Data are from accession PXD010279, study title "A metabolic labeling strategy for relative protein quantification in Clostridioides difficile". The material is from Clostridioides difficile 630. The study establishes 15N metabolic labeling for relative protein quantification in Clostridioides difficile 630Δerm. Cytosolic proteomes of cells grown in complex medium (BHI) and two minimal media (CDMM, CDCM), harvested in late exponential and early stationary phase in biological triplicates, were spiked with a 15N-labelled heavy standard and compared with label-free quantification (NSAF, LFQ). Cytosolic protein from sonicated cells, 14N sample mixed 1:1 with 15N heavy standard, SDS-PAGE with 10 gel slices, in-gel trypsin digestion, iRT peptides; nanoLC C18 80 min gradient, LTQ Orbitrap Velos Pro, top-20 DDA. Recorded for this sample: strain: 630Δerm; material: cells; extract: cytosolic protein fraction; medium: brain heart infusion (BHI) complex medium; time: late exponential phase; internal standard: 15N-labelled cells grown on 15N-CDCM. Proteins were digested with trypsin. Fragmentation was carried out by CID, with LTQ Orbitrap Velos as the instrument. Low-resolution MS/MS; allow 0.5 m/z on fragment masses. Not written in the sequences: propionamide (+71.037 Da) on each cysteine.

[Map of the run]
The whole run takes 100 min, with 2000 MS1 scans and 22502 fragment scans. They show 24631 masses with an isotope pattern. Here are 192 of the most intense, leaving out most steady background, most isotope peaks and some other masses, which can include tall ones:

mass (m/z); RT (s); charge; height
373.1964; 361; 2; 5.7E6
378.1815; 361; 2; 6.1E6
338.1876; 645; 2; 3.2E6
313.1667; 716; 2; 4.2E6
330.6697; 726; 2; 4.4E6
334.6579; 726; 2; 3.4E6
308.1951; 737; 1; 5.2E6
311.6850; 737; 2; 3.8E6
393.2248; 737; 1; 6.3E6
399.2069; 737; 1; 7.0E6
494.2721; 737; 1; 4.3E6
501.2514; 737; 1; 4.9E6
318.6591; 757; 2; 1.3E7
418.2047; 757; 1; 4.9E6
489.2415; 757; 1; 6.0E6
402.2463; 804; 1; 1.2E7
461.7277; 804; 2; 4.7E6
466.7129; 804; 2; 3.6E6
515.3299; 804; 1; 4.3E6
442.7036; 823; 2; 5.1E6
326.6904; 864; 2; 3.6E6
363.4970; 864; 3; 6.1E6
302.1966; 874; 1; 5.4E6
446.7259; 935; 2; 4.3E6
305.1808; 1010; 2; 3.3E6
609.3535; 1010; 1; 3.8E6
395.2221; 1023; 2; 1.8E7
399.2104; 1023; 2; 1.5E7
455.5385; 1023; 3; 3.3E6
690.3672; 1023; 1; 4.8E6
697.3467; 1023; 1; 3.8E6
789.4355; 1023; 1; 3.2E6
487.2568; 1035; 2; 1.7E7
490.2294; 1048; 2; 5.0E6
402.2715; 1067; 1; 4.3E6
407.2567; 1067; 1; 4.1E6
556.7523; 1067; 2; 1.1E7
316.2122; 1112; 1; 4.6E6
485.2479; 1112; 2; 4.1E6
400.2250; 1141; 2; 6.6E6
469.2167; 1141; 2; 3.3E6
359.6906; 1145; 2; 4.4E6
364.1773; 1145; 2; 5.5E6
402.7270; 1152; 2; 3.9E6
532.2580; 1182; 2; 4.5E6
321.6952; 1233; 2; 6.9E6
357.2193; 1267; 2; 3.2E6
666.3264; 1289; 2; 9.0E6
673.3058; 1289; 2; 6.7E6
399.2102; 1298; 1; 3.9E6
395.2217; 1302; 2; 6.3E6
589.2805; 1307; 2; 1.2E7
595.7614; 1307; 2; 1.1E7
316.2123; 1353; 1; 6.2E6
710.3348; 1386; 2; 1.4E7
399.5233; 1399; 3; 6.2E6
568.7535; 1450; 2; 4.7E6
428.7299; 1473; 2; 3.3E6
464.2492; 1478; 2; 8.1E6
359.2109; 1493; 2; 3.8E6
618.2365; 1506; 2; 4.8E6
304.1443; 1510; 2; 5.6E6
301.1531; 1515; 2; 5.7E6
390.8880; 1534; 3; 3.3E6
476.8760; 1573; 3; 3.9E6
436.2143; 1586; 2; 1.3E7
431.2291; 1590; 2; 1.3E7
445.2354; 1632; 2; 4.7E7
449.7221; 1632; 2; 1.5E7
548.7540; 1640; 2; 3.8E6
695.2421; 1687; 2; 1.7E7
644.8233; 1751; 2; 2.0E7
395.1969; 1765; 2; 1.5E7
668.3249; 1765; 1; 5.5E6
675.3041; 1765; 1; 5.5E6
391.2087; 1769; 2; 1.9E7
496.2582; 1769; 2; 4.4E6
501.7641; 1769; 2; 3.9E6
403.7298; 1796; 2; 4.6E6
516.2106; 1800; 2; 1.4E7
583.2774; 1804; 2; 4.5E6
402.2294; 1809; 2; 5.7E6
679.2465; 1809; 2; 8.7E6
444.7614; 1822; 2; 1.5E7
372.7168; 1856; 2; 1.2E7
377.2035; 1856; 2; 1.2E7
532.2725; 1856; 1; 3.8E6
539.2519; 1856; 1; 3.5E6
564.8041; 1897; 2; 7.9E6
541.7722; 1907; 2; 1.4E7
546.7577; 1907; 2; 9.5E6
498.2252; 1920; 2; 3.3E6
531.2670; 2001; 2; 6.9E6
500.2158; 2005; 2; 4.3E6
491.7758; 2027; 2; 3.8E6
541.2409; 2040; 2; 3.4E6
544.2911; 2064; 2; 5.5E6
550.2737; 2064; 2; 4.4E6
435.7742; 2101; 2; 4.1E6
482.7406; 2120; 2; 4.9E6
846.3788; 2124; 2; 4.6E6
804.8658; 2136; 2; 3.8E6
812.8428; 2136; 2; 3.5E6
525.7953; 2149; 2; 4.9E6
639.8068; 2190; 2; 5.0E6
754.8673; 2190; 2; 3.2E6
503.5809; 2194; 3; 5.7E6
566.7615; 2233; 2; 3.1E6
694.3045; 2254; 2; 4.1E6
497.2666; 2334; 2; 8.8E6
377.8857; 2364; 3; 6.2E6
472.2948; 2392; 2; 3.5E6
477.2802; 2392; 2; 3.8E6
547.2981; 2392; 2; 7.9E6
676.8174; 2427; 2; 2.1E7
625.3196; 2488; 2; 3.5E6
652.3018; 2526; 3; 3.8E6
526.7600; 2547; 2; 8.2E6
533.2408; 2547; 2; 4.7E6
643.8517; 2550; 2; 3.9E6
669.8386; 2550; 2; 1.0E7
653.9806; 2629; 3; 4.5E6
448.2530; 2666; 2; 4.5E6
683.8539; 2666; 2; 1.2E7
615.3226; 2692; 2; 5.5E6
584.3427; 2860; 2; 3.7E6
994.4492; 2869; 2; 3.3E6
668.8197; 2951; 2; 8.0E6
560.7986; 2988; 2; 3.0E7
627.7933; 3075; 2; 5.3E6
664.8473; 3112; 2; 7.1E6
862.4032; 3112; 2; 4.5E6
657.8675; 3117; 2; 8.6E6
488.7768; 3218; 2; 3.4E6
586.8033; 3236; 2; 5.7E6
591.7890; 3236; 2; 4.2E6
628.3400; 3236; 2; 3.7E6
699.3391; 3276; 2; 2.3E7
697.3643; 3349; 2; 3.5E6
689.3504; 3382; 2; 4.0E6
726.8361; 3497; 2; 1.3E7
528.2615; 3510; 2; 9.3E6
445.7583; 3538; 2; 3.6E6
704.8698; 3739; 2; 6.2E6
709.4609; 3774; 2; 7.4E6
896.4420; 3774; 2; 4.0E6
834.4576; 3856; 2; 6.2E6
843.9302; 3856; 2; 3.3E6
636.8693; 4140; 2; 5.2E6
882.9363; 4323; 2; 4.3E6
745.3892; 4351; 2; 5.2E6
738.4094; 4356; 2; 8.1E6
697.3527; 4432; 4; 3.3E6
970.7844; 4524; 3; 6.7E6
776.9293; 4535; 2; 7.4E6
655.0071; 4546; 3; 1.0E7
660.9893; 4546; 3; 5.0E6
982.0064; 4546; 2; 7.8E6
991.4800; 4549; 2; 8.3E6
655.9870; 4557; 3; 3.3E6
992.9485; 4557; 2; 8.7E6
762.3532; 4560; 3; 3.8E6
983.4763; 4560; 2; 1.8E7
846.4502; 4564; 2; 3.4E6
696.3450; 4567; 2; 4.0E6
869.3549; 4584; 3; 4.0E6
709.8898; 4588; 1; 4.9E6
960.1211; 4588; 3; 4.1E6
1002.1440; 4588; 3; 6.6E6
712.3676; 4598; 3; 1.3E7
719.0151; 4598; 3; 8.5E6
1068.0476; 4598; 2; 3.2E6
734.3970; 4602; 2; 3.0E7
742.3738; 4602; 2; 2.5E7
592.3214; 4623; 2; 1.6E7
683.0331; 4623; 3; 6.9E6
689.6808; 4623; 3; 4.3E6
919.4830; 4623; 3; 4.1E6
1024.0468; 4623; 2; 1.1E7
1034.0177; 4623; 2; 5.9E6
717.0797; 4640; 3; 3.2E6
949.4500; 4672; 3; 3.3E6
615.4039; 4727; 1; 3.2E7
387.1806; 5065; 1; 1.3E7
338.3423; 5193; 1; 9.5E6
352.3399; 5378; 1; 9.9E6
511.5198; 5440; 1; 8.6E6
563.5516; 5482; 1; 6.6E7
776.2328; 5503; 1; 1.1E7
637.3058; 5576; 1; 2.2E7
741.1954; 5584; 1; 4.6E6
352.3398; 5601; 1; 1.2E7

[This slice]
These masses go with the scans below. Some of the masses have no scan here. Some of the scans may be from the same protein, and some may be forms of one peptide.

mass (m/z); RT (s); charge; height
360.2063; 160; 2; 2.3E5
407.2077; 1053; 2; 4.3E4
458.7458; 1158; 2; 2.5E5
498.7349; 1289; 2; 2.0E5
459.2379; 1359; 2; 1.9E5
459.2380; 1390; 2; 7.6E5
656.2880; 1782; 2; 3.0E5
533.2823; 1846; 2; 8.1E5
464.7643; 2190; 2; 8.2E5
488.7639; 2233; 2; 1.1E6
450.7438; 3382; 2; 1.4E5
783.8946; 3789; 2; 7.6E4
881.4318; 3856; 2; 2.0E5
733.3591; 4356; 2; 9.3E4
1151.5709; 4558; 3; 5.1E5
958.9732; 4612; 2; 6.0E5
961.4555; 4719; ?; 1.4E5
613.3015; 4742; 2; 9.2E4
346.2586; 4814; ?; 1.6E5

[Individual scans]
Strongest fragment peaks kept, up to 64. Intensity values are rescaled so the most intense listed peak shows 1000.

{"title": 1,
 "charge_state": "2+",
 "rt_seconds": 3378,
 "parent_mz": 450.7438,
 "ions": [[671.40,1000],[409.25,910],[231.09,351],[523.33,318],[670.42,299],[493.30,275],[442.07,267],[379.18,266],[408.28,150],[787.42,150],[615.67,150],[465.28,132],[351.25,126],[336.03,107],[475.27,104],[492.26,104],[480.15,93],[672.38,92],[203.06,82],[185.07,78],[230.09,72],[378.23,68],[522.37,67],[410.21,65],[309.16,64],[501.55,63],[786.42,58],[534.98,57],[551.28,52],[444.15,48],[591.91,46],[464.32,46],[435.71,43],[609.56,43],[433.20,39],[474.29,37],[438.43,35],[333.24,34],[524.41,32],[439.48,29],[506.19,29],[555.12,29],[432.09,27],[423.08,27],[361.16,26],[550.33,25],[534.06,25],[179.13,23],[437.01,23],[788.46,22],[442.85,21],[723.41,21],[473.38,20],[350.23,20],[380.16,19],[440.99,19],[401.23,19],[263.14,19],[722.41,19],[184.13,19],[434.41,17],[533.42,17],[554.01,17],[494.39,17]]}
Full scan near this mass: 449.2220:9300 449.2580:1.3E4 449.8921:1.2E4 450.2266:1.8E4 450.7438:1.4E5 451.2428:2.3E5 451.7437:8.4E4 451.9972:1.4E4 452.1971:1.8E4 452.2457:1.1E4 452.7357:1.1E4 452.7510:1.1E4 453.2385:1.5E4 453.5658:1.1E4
Matched peaks: none
Candidate: no confident match

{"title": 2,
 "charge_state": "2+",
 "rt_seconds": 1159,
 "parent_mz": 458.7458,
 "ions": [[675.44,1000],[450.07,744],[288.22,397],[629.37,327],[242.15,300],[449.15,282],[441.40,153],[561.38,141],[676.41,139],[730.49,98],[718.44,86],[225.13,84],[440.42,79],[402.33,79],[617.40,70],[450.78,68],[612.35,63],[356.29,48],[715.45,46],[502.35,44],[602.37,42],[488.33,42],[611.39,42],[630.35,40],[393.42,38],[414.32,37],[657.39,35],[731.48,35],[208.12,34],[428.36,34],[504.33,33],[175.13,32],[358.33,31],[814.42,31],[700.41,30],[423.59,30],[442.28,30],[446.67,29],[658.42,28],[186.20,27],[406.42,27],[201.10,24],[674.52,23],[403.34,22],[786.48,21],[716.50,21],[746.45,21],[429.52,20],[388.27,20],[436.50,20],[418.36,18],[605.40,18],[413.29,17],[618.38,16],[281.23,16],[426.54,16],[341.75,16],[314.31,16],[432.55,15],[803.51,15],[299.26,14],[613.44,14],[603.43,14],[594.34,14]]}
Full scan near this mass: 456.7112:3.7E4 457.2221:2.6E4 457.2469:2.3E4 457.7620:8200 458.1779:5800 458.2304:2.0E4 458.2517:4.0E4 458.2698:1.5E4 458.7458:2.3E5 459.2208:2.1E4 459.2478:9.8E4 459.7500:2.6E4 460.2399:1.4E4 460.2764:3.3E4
Matched peaks: {"175.13": "y1", "225.13": "b2-17", "242.15": "b2", "288.22": "y2", "356.29": "b3", "403.34": "y3", "413.29": "b4", "450.07": "precursor-18^2+", "504.33": "y4", "561.38": "y5", "611.39": "b6-18", "612.35": "b6-17", "613.44": "b6-17 M+1", "629.37": "b6", "630.35": "b6 M+1", "657.39": "y6-18", "675.44": "y6", "676.41": "y6 M+1", "786.48": "y7-17"}
Candidate: LQNGTDIR (almost certain, 98%)
Protein: Phosphohexomutase (CD630_23180, Q185J2)

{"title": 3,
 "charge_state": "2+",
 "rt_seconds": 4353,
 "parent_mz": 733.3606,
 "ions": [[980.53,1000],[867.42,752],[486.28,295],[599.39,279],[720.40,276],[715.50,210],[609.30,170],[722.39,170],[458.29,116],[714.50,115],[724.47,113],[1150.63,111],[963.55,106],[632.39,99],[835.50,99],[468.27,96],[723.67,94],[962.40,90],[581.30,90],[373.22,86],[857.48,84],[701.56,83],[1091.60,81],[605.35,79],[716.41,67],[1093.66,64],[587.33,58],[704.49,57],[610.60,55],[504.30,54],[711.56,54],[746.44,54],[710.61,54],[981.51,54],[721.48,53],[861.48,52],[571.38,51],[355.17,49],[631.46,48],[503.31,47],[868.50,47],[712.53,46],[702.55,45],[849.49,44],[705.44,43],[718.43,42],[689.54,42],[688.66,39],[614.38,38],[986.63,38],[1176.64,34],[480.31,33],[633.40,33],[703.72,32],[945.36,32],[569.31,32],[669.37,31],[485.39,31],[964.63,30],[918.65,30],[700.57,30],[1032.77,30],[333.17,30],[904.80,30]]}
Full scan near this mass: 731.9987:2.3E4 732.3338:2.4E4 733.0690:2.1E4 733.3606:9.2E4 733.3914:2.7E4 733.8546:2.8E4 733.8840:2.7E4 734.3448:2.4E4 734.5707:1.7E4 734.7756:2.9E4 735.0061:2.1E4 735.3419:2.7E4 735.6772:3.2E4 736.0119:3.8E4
Matched peaks: {"355.17": "b4-18", "373.22": "b4", "458.29": "a5", "468.27": "b5-18", "486.28": "b5", "504.30": "y4", "571.38": "a6", "581.30": "b6-18", "587.33": "y5-18", "599.39": "b6", "605.35": "y5", "632.39": "y11^2+", "718.43": "a7", "720.40": "y6", "721.48": "y6 M+1", "724.47": "precursor-18^2+", "746.44": "b7", "849.49": "y7-18", "861.48": "b8", "867.42": "y7", "868.50": "y7 M+1", "963.55": "y8-17", "964.63": "y8-17 M+1", "980.53": "y8", "981.51": "y8 M+1", "1093.66": "y9", "1150.63": "y10", "1176.64": "b11"}
Candidate: SDLGIIFDTDVDR (almost certain, 99%)
Protein: Phosphohexomutase (CD630_23180, Q185J2)

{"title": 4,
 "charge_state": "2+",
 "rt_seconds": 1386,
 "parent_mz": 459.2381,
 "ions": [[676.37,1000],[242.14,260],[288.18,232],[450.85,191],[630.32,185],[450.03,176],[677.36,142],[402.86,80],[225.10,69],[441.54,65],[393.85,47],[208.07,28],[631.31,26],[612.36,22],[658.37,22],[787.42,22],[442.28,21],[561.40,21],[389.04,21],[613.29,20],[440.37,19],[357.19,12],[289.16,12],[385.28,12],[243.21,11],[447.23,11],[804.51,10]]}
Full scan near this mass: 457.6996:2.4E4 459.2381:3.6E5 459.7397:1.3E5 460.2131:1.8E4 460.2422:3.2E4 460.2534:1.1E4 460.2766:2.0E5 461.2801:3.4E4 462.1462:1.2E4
Against scan 2, this peptide measures about 0.98 Da heavier. Shared peaks include that scan's b2, y2 and y5.
Matched peaks: {"225.10": "b2-17", "242.14": "b2", "288.18": "y2", "357.19": "b3", "385.28": "y3-18", "393.85": "y7-18^2+", "402.86": "y7^2+", "450.03": "precursor-18^2+", "561.40": "y5", "612.36": "b6-18", "630.32": "b6", "631.31": "b6 M+1", "658.37": "y6-18", "676.37": "y6", "677.36": "y6 M+1", "787.42": "y7-17"}
Candidate: LQN[+0.9840]GTDIR (almost certain, 99%)
Protein: Phosphohexomutase (CD630_23180, Q185J2)

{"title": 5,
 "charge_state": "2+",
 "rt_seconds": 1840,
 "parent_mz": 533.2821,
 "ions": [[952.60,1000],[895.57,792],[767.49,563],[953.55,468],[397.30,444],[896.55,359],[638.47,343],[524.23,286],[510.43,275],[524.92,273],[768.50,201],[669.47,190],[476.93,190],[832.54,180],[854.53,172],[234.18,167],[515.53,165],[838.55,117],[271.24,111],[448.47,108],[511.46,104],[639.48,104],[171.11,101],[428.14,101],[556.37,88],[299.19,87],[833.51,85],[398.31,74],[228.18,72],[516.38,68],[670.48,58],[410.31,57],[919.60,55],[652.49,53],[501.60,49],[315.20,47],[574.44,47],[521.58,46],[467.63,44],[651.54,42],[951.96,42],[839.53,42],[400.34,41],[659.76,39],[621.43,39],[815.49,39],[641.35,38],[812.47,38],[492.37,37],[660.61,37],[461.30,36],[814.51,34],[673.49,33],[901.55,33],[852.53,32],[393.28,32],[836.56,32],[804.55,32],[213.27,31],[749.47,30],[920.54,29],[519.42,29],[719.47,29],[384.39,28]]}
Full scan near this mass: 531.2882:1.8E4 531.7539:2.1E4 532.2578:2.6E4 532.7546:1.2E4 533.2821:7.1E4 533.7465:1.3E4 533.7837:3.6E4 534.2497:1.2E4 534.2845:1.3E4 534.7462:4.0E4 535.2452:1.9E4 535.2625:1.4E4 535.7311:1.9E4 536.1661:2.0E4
Matched peaks: {"171.11": "b2", "228.18": "b3", "234.18": "y2", "271.24": "a4", "299.19": "b4", "384.39": "y6^2+", "397.30": "y3", "398.31": "y3 M+1", "400.34": "a5", "410.31": "b5-18", "448.47": "y8^2+", "476.93": "y9^2+", "492.37": "y4-18", "510.43": "y4", "511.46": "y4 M+1", "524.23": "precursor-18^2+", "556.37": "b6", "621.43": "y5-17", "638.47": "y5", "639.48": "y5 M+1", "651.54": "b7-18", "652.49": "b7-17", "669.47": "b7", "670.48": "b7 M+1", "749.47": "y6-18", "767.49": "y6", "768.50": "y6 M+1", "804.55": "a8", "814.51": "b8-18", "815.49": "b8-17", "832.54": "b8", "833.51": "b8 M+1", "838.55": "y7", "839.53": "y7 M+1", "895.57": "y8", "896.55": "y8 M+1", "901.55": "b9-18", "919.60": "b9", "920.54": "b9 M+1", "952.60": "y9", "953.55": "y9 M+1"}
Candidate: IGGAEQIYSK (almost certain, 99%)
Protein: Phosphohexomutase (CD630_23180, Q185J2)

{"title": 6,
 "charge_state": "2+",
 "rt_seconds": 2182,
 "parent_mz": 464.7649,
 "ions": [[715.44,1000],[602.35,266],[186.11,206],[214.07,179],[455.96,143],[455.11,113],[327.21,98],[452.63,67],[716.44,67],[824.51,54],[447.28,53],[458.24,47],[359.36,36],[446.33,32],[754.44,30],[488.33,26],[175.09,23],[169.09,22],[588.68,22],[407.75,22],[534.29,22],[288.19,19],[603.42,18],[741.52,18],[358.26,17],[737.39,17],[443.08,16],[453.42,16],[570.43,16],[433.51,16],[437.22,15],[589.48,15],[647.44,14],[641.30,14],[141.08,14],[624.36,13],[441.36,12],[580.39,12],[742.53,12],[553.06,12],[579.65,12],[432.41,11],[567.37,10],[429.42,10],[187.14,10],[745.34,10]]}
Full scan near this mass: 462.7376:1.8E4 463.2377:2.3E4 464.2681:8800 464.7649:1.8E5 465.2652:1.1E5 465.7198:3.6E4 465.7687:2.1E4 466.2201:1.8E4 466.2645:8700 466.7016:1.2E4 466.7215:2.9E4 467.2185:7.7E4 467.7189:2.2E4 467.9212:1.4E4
Matched peaks: {"175.09": "y1", "186.11": "a2", "214.07": "b2", "327.21": "b3", "359.36": "y3", "407.75": "y7^2+", "455.96": "precursor-18^2+", "488.33": "y4", "602.35": "y5", "603.42": "y5 M+1", "715.44": "y6", "716.44": "y6 M+1", "754.44": "b7"}
Candidate: NVINEAIR (almost certain, 99%)
Protein: Phosphohexomutase (CD630_23180, Q185J2)

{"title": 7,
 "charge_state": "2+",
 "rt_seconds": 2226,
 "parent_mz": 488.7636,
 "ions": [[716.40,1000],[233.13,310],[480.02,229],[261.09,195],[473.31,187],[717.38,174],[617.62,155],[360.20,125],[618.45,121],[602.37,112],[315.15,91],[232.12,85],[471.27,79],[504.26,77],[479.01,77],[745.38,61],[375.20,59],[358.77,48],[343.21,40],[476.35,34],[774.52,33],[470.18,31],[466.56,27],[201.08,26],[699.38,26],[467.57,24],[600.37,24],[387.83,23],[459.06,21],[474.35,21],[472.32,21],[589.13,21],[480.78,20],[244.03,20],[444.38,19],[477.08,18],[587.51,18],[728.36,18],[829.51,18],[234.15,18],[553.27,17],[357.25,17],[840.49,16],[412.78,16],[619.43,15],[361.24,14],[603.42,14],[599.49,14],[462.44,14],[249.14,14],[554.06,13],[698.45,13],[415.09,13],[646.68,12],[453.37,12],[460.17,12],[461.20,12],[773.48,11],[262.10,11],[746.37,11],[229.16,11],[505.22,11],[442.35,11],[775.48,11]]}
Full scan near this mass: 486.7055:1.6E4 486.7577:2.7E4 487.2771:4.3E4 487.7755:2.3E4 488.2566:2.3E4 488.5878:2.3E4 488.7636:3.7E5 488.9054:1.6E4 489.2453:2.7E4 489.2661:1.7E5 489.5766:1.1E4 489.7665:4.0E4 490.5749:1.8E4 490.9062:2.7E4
Matched peaks: {"232.12": "y2", "233.13": "a2", "261.09": "b2", "343.21": "y3-17", "358.77": "y6^2+", "360.20": "y3", "361.24": "y3 M+1", "375.20": "b3", "473.31": "y4", "474.35": "y4 M+1", "476.35": "a4", "480.02": "precursor-18^2+", "504.26": "b4", "505.22": "b4 M+1", "600.37": "b5-17", "602.37": "y5", "603.42": "y5 M+1", "699.38": "y6-17", "716.40": "y6", "717.38": "y6 M+1", "745.38": "b6", "746.37": "b6 M+1", "774.52": "a7"}
Candidate: FINELQGR (almost certain, 99%)
Protein: Phosphohexomutase (CD630_23180, Q185J2)

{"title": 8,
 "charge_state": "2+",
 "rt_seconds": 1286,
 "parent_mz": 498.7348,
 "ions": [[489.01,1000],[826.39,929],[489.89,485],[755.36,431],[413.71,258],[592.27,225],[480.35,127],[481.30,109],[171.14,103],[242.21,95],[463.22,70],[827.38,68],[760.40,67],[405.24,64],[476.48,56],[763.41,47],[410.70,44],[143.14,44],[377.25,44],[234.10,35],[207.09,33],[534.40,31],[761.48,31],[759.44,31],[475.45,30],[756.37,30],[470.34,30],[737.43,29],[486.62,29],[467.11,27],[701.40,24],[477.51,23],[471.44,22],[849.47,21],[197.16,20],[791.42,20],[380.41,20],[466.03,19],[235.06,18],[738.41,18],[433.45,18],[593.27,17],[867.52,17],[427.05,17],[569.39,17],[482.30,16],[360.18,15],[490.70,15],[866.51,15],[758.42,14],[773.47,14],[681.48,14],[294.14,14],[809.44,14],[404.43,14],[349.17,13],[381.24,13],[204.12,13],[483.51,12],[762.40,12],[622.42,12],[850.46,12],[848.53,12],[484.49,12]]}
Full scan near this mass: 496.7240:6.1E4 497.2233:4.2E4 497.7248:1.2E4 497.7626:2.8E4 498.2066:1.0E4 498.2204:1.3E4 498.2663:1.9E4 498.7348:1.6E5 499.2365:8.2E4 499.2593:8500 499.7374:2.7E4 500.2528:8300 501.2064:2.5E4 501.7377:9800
Matched peaks: {"143.14": "a2", "171.14": "b2", "234.10": "y2", "242.21": "b3", "377.25": "a4", "405.24": "b4", "413.71": "y7^2+", "463.22": "y4", "470.34": "y8^2+", "534.40": "b5", "592.27": "y5", "593.27": "y5 M+1", "737.43": "y6-18", "755.36": "y6", "756.37": "y6 M+1", "763.41": "b7", "826.39": "y7", "827.38": "y7 M+1"}
Candidate: GIAYENDSK (almost certain, 99%)
Protein: Phosphohexomutase (CD630_23180, Q185J2)

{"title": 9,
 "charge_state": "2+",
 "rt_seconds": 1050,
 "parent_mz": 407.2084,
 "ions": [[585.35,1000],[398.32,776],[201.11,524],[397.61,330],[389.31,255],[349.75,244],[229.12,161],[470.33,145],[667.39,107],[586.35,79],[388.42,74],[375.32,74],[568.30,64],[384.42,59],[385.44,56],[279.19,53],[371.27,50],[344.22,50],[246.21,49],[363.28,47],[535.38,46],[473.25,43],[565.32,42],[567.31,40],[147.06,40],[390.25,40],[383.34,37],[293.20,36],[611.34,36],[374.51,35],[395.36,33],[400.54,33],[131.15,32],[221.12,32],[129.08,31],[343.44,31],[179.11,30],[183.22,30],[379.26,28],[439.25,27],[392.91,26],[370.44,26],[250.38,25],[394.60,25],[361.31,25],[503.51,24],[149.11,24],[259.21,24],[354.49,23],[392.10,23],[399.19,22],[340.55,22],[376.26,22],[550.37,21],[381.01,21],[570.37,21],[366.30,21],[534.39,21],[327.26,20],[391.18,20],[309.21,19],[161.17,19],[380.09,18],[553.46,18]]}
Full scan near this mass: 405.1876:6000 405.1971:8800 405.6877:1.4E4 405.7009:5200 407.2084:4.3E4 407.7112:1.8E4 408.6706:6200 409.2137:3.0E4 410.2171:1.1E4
Matched peaks: {"147.06": "y1", "201.11": "a2", "229.12": "b2", "246.21": "y2", "344.22": "b3", "349.75": "y6^2+", "366.30": "y3-17", "383.34": "y3", "398.32": "precursor-18^2+", "470.33": "y4", "550.37": "b5-18", "567.31": "y5-18", "585.35": "y5", "586.35": "y5 M+1", "667.39": "b6"}
Candidate: DLDSHVK (almost certain, 99%)
Protein: Phosphohexomutase (CD630_23180, Q185J2)

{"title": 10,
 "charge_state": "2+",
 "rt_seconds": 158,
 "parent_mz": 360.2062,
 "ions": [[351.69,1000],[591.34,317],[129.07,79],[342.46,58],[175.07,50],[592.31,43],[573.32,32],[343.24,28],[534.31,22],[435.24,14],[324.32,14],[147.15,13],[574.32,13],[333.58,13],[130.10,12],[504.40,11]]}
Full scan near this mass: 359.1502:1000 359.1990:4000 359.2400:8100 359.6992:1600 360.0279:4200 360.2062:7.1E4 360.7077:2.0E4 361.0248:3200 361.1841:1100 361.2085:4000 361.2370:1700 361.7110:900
Matched peaks: {"129.07": "y1-18", "147.15": "y1", "351.69": "precursor-18^2+", "534.31": "y5", "591.34": "y6", "592.31": "y6 M+1"}
Candidate: KGVNSSK (almost certain, 99%)
Protein: Phosphohexomutase (CD630_23180, Q185J2)

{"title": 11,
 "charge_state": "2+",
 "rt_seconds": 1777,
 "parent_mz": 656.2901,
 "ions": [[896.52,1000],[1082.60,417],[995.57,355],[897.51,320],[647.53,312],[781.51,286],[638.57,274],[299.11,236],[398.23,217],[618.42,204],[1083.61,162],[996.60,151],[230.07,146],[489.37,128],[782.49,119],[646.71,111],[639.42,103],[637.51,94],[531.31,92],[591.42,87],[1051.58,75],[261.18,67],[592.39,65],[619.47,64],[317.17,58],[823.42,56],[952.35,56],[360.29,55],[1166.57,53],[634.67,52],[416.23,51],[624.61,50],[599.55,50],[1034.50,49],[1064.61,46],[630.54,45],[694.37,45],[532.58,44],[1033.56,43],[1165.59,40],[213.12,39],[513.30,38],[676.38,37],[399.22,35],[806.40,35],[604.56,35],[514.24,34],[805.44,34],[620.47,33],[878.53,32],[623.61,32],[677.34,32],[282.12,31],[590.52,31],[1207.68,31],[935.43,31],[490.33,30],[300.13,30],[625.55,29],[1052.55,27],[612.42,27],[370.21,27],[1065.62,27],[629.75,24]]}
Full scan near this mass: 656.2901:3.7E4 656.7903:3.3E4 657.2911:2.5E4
Matched peaks: {"213.12": "b2-17", "230.07": "b2", "261.18": "y2", "299.11": "b3-18", "317.17": "b3", "360.29": "y3", "398.23": "b4-18", "416.23": "b4", "489.37": "y4", "490.33": "y4 M+1", "513.30": "b5-18", "531.31": "b5", "599.55": "y10^2+", "618.42": "y5", "619.47": "y5 M+1", "647.53": "precursor-18^2+", "676.38": "b6-18", "694.37": "b6", "781.51": "y6", "782.49": "y6 M+1", "805.44": "b7-18", "806.40": "b7-17", "823.42": "b7", "878.53": "y7-18", "896.52": "y7", "897.51": "y7 M+1", "935.43": "b8-17", "952.35": "b8", "995.57": "y8", "996.60": "y8 M+1", "1033.56": "b9-18", "1034.50": "b9-17", "1051.58": "b9", "1052.55": "b9 M+1", "1064.61": "y9-18", "1082.60": "y9", "1083.61": "y9 M+1", "1165.59": "b10"}
Candidate: NDSVDYEEVNK (almost certain, 99%)
Protein: Phosphohexomutase (CD630_23180, Q185J2)

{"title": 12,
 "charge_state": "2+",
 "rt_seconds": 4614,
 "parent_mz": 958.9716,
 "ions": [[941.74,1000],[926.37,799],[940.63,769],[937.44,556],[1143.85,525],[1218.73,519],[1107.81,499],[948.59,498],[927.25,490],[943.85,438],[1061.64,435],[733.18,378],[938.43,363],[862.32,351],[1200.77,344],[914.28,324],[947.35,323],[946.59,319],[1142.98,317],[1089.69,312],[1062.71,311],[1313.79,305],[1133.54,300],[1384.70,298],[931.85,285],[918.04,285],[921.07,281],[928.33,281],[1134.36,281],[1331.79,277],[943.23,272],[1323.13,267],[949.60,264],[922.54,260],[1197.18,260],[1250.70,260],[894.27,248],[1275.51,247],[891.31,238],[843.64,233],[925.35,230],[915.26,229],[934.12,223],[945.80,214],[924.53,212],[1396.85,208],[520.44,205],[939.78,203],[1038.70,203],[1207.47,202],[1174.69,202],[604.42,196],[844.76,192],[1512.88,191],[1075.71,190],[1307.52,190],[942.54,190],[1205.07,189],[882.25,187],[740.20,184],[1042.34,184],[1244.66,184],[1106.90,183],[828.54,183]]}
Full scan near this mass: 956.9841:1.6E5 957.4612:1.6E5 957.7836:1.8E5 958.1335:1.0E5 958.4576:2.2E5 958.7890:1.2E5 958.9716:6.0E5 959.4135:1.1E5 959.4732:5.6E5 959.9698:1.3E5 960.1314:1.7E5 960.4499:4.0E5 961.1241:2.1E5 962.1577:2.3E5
Matched peaks: {"604.42": "y5", "733.18": "y6", "828.54": "b7", "862.32": "y7", "924.53": "b8-18", "1038.70": "b9-17", "1089.69": "y9", "1218.73": "y10", "1313.79": "b11", "1331.79": "y11", "1384.70": "b12", "1512.88": "b13"}
Candidate: TIEELIENLEEAQEEK (almost certain, 99%)
Protein: Phosphohexomutase (CD630_23180, Q185J2)

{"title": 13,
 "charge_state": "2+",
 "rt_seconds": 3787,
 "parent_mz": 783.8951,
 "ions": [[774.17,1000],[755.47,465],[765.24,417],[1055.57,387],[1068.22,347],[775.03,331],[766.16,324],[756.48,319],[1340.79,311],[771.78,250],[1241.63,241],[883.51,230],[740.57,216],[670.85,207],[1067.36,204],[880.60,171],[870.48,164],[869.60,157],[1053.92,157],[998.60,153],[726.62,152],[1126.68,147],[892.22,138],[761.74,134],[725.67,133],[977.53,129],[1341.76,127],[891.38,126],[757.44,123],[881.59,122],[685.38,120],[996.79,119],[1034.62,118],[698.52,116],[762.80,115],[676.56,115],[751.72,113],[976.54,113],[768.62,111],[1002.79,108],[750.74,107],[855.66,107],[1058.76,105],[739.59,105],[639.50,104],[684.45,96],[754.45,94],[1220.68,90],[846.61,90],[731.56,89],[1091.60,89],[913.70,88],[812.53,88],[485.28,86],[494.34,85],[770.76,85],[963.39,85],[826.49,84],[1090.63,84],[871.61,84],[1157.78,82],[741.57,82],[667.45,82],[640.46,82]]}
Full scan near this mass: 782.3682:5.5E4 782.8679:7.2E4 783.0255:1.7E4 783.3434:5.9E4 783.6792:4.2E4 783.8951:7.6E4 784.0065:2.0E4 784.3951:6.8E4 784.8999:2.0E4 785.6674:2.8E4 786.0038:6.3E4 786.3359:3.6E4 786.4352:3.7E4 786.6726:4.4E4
Matched peaks: {"494.34": "y4", "667.45": "b7-17", "684.45": "b7", "698.52": "y6", "755.47": "y7", "812.53": "b9", "826.49": "y8", "869.60": "b10", "883.51": "y9", "998.60": "y10", "1055.57": "y11", "1126.68": "y12", "1220.68": "b13", "1241.63": "y13", "1340.79": "y14", "1341.76": "y14 M+1"}
Candidate: ILVDAGN[+0.9840]GAGGFFAEK (almost certain, 99%)
Protein: Phosphohexomutase (CD630_23180, Q185J2)

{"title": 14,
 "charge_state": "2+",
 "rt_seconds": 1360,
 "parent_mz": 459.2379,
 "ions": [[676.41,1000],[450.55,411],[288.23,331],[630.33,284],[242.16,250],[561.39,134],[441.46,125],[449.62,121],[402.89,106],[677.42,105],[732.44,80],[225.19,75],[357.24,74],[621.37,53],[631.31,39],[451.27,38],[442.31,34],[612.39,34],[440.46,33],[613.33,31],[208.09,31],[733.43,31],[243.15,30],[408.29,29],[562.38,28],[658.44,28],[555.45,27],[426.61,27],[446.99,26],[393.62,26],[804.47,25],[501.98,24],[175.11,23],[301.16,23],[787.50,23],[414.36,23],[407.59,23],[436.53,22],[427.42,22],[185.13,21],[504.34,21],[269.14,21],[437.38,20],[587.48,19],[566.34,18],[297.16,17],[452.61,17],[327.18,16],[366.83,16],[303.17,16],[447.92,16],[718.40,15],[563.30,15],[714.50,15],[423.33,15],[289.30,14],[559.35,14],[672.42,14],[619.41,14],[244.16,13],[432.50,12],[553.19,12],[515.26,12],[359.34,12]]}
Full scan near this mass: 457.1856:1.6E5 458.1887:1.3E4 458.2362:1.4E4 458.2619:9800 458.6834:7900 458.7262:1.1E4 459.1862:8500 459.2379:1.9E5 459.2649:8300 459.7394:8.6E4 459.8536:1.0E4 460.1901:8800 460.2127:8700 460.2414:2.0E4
Same precursor as scan 4 and at about the same time. Shared peaks include scan 4's b2, b3, b6, y2, y5, y6 and y7^2+.
Matched peaks: {"175.11": "y1", "225.19": "b2-17", "242.16": "b2", "288.23": "y2", "357.24": "b3", "402.89": "y7^2+", "414.36": "b4", "450.55": "precursor-18^2+", "504.34": "y4", "561.39": "y5", "562.38": "y5 M+1", "612.39": "b6-18", "630.33": "b6", "631.31": "b6 M+1", "658.44": "y6-18", "676.41": "y6", "677.42": "y6 M+1", "787.50": "y7-17", "804.47": "y7"}
Candidate: LQN[+0.9840]GTDIR (almost certain, 99%)
Protein: Phosphohexomutase (CD630_23180, Q185J2)

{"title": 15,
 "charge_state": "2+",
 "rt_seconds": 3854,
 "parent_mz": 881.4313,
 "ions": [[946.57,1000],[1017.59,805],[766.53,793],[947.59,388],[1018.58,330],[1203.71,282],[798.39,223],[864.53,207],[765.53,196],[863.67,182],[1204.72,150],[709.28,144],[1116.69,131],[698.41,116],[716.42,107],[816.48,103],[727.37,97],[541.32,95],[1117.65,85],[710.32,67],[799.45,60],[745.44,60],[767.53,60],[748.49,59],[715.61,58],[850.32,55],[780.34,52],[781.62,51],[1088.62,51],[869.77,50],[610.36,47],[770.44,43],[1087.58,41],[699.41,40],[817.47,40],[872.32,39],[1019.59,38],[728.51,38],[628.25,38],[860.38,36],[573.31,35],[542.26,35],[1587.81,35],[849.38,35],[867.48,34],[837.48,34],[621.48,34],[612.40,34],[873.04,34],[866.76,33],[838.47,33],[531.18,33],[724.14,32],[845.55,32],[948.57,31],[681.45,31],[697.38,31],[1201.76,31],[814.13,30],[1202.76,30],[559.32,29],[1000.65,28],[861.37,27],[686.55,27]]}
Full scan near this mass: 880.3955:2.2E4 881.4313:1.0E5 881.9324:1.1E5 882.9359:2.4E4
Matched peaks: {"541.32": "b5-18", "542.26": "b5-18 M+1", "559.32": "b5", "621.48": "y5", "724.14": "y13^2+", "727.37": "b7-18", "728.51": "b7-18 M+1", "745.44": "b7", "781.62": "y14^2+", "798.39": "b8-18", "799.45": "b8-18 M+1", "816.48": "b8", "817.47": "b8 M+1", "849.38": "y7", "946.57": "y8", "947.59": "y8 M+1", "1000.65": "y9-17", "1017.59": "y9", "1018.58": "y9 M+1", "1116.69": "y10", "1117.65": "y10 M+1", "1203.71": "y11", "1204.72": "y11 M+1", "1587.81": "b15"}
Candidate: SIDGWSVAPNNFEGIR (almost certain, 99%)
Protein: Phosphohexomutase (CD630_23180, Q185J2)

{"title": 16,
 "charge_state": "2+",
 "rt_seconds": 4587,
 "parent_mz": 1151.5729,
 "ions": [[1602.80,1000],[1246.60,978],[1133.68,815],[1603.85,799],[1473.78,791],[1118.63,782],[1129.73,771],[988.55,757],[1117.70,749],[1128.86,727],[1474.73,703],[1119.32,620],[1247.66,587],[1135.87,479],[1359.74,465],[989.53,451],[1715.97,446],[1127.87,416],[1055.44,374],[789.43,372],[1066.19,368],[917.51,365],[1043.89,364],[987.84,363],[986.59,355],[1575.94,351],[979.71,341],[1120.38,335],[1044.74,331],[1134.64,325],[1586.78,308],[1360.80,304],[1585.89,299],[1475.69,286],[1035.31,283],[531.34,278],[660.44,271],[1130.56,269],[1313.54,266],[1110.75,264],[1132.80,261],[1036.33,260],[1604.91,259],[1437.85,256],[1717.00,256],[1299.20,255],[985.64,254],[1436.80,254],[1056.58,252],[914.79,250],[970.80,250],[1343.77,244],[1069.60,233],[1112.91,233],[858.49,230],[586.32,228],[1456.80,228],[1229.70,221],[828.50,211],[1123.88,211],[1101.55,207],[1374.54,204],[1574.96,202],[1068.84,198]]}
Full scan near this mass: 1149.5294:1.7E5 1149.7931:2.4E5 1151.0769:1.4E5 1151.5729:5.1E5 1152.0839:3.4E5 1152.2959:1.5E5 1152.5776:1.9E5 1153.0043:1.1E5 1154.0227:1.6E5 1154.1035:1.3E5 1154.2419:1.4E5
Matched peaks: {"531.34": "y4", "586.32": "b5", "660.44": "y5", "789.43": "y6", "828.50": "b7", "858.49": "y14^2+", "917.51": "y7", "979.71": "y16^2+", "988.55": "y8", "989.53": "y8 M+1", "1117.70": "y9", "1229.70": "y10-17", "1246.60": "y10", "1247.66": "y10 M+1", "1313.54": "b11", "1359.74": "y11", "1360.80": "y11 M+1", "1456.80": "y12-17", "1473.78": "y12", "1474.73": "y12 M+1", "1602.80": "y13", "1603.85": "y13 M+1", "1715.97": "y14", "1717.00": "y14 M+1"}
Candidate: TIEELIENLEEAQEEKEVR isolated at M+1 (almost certain, 99%)
Protein: Phosphohexomutase (CD630_23180, Q185J2)

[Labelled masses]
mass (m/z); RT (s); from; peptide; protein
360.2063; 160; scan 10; KGVNSSK; Phosphohexomutase (Q185J2)
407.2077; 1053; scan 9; DLDSHVK; Phosphohexomutase (Q185J2)
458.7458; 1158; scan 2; LQNGTDIR; Phosphohexomutase (Q185J2)
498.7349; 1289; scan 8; GIAYENDSK; Phosphohexomutase (Q185J2)
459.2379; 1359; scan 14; LQN[+0.9840]GTDIR; Phosphohexomutase (Q185J2)
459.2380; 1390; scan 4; LQN[+0.9840]GTDIR; Phosphohexomutase (Q185J2)
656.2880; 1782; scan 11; NDSVDYEEVNK; Phosphohexomutase (Q185J2)
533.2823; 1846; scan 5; IGGAEQIYSK; Phosphohexomutase (Q185J2)
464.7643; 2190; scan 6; NVINEAIR; Phosphohexomutase (Q185J2)
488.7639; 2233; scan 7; FINELQGR; Phosphohexomutase (Q185J2)
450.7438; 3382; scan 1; unassigned; -
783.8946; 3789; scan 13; ILVDAGN[+0.9840]GAGGFFAEK; Phosphohexomutase (Q185J2)
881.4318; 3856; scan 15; SIDGWSVAPNNFEGIR; Phosphohexomutase (Q185J2)
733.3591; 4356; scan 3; SDLGIIFDTDVDR; Phosphohexomutase (Q185J2)
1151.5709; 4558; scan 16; TIEELIENLEEAQEEKEVR isolated at M+1; Phosphohexomutase (Q185J2)
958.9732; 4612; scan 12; TIEELIENLEEAQEEK; Phosphohexomutase (Q185J2)
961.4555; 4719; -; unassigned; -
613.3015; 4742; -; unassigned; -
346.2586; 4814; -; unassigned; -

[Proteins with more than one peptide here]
- Scans 2, 3, 4, 5, 6, 7, 8, 9, 10, 11, 12, 13, 14, 15 and 16: 13 peptides of Phosphohexomutase (CD630_23180, Q185J2). These scans cover residues 7-23, 146-156, 179-185, 196-211, 257-269, 315-322, 332-339, 388-406, 424-446 and 478-487 of its 500 residues.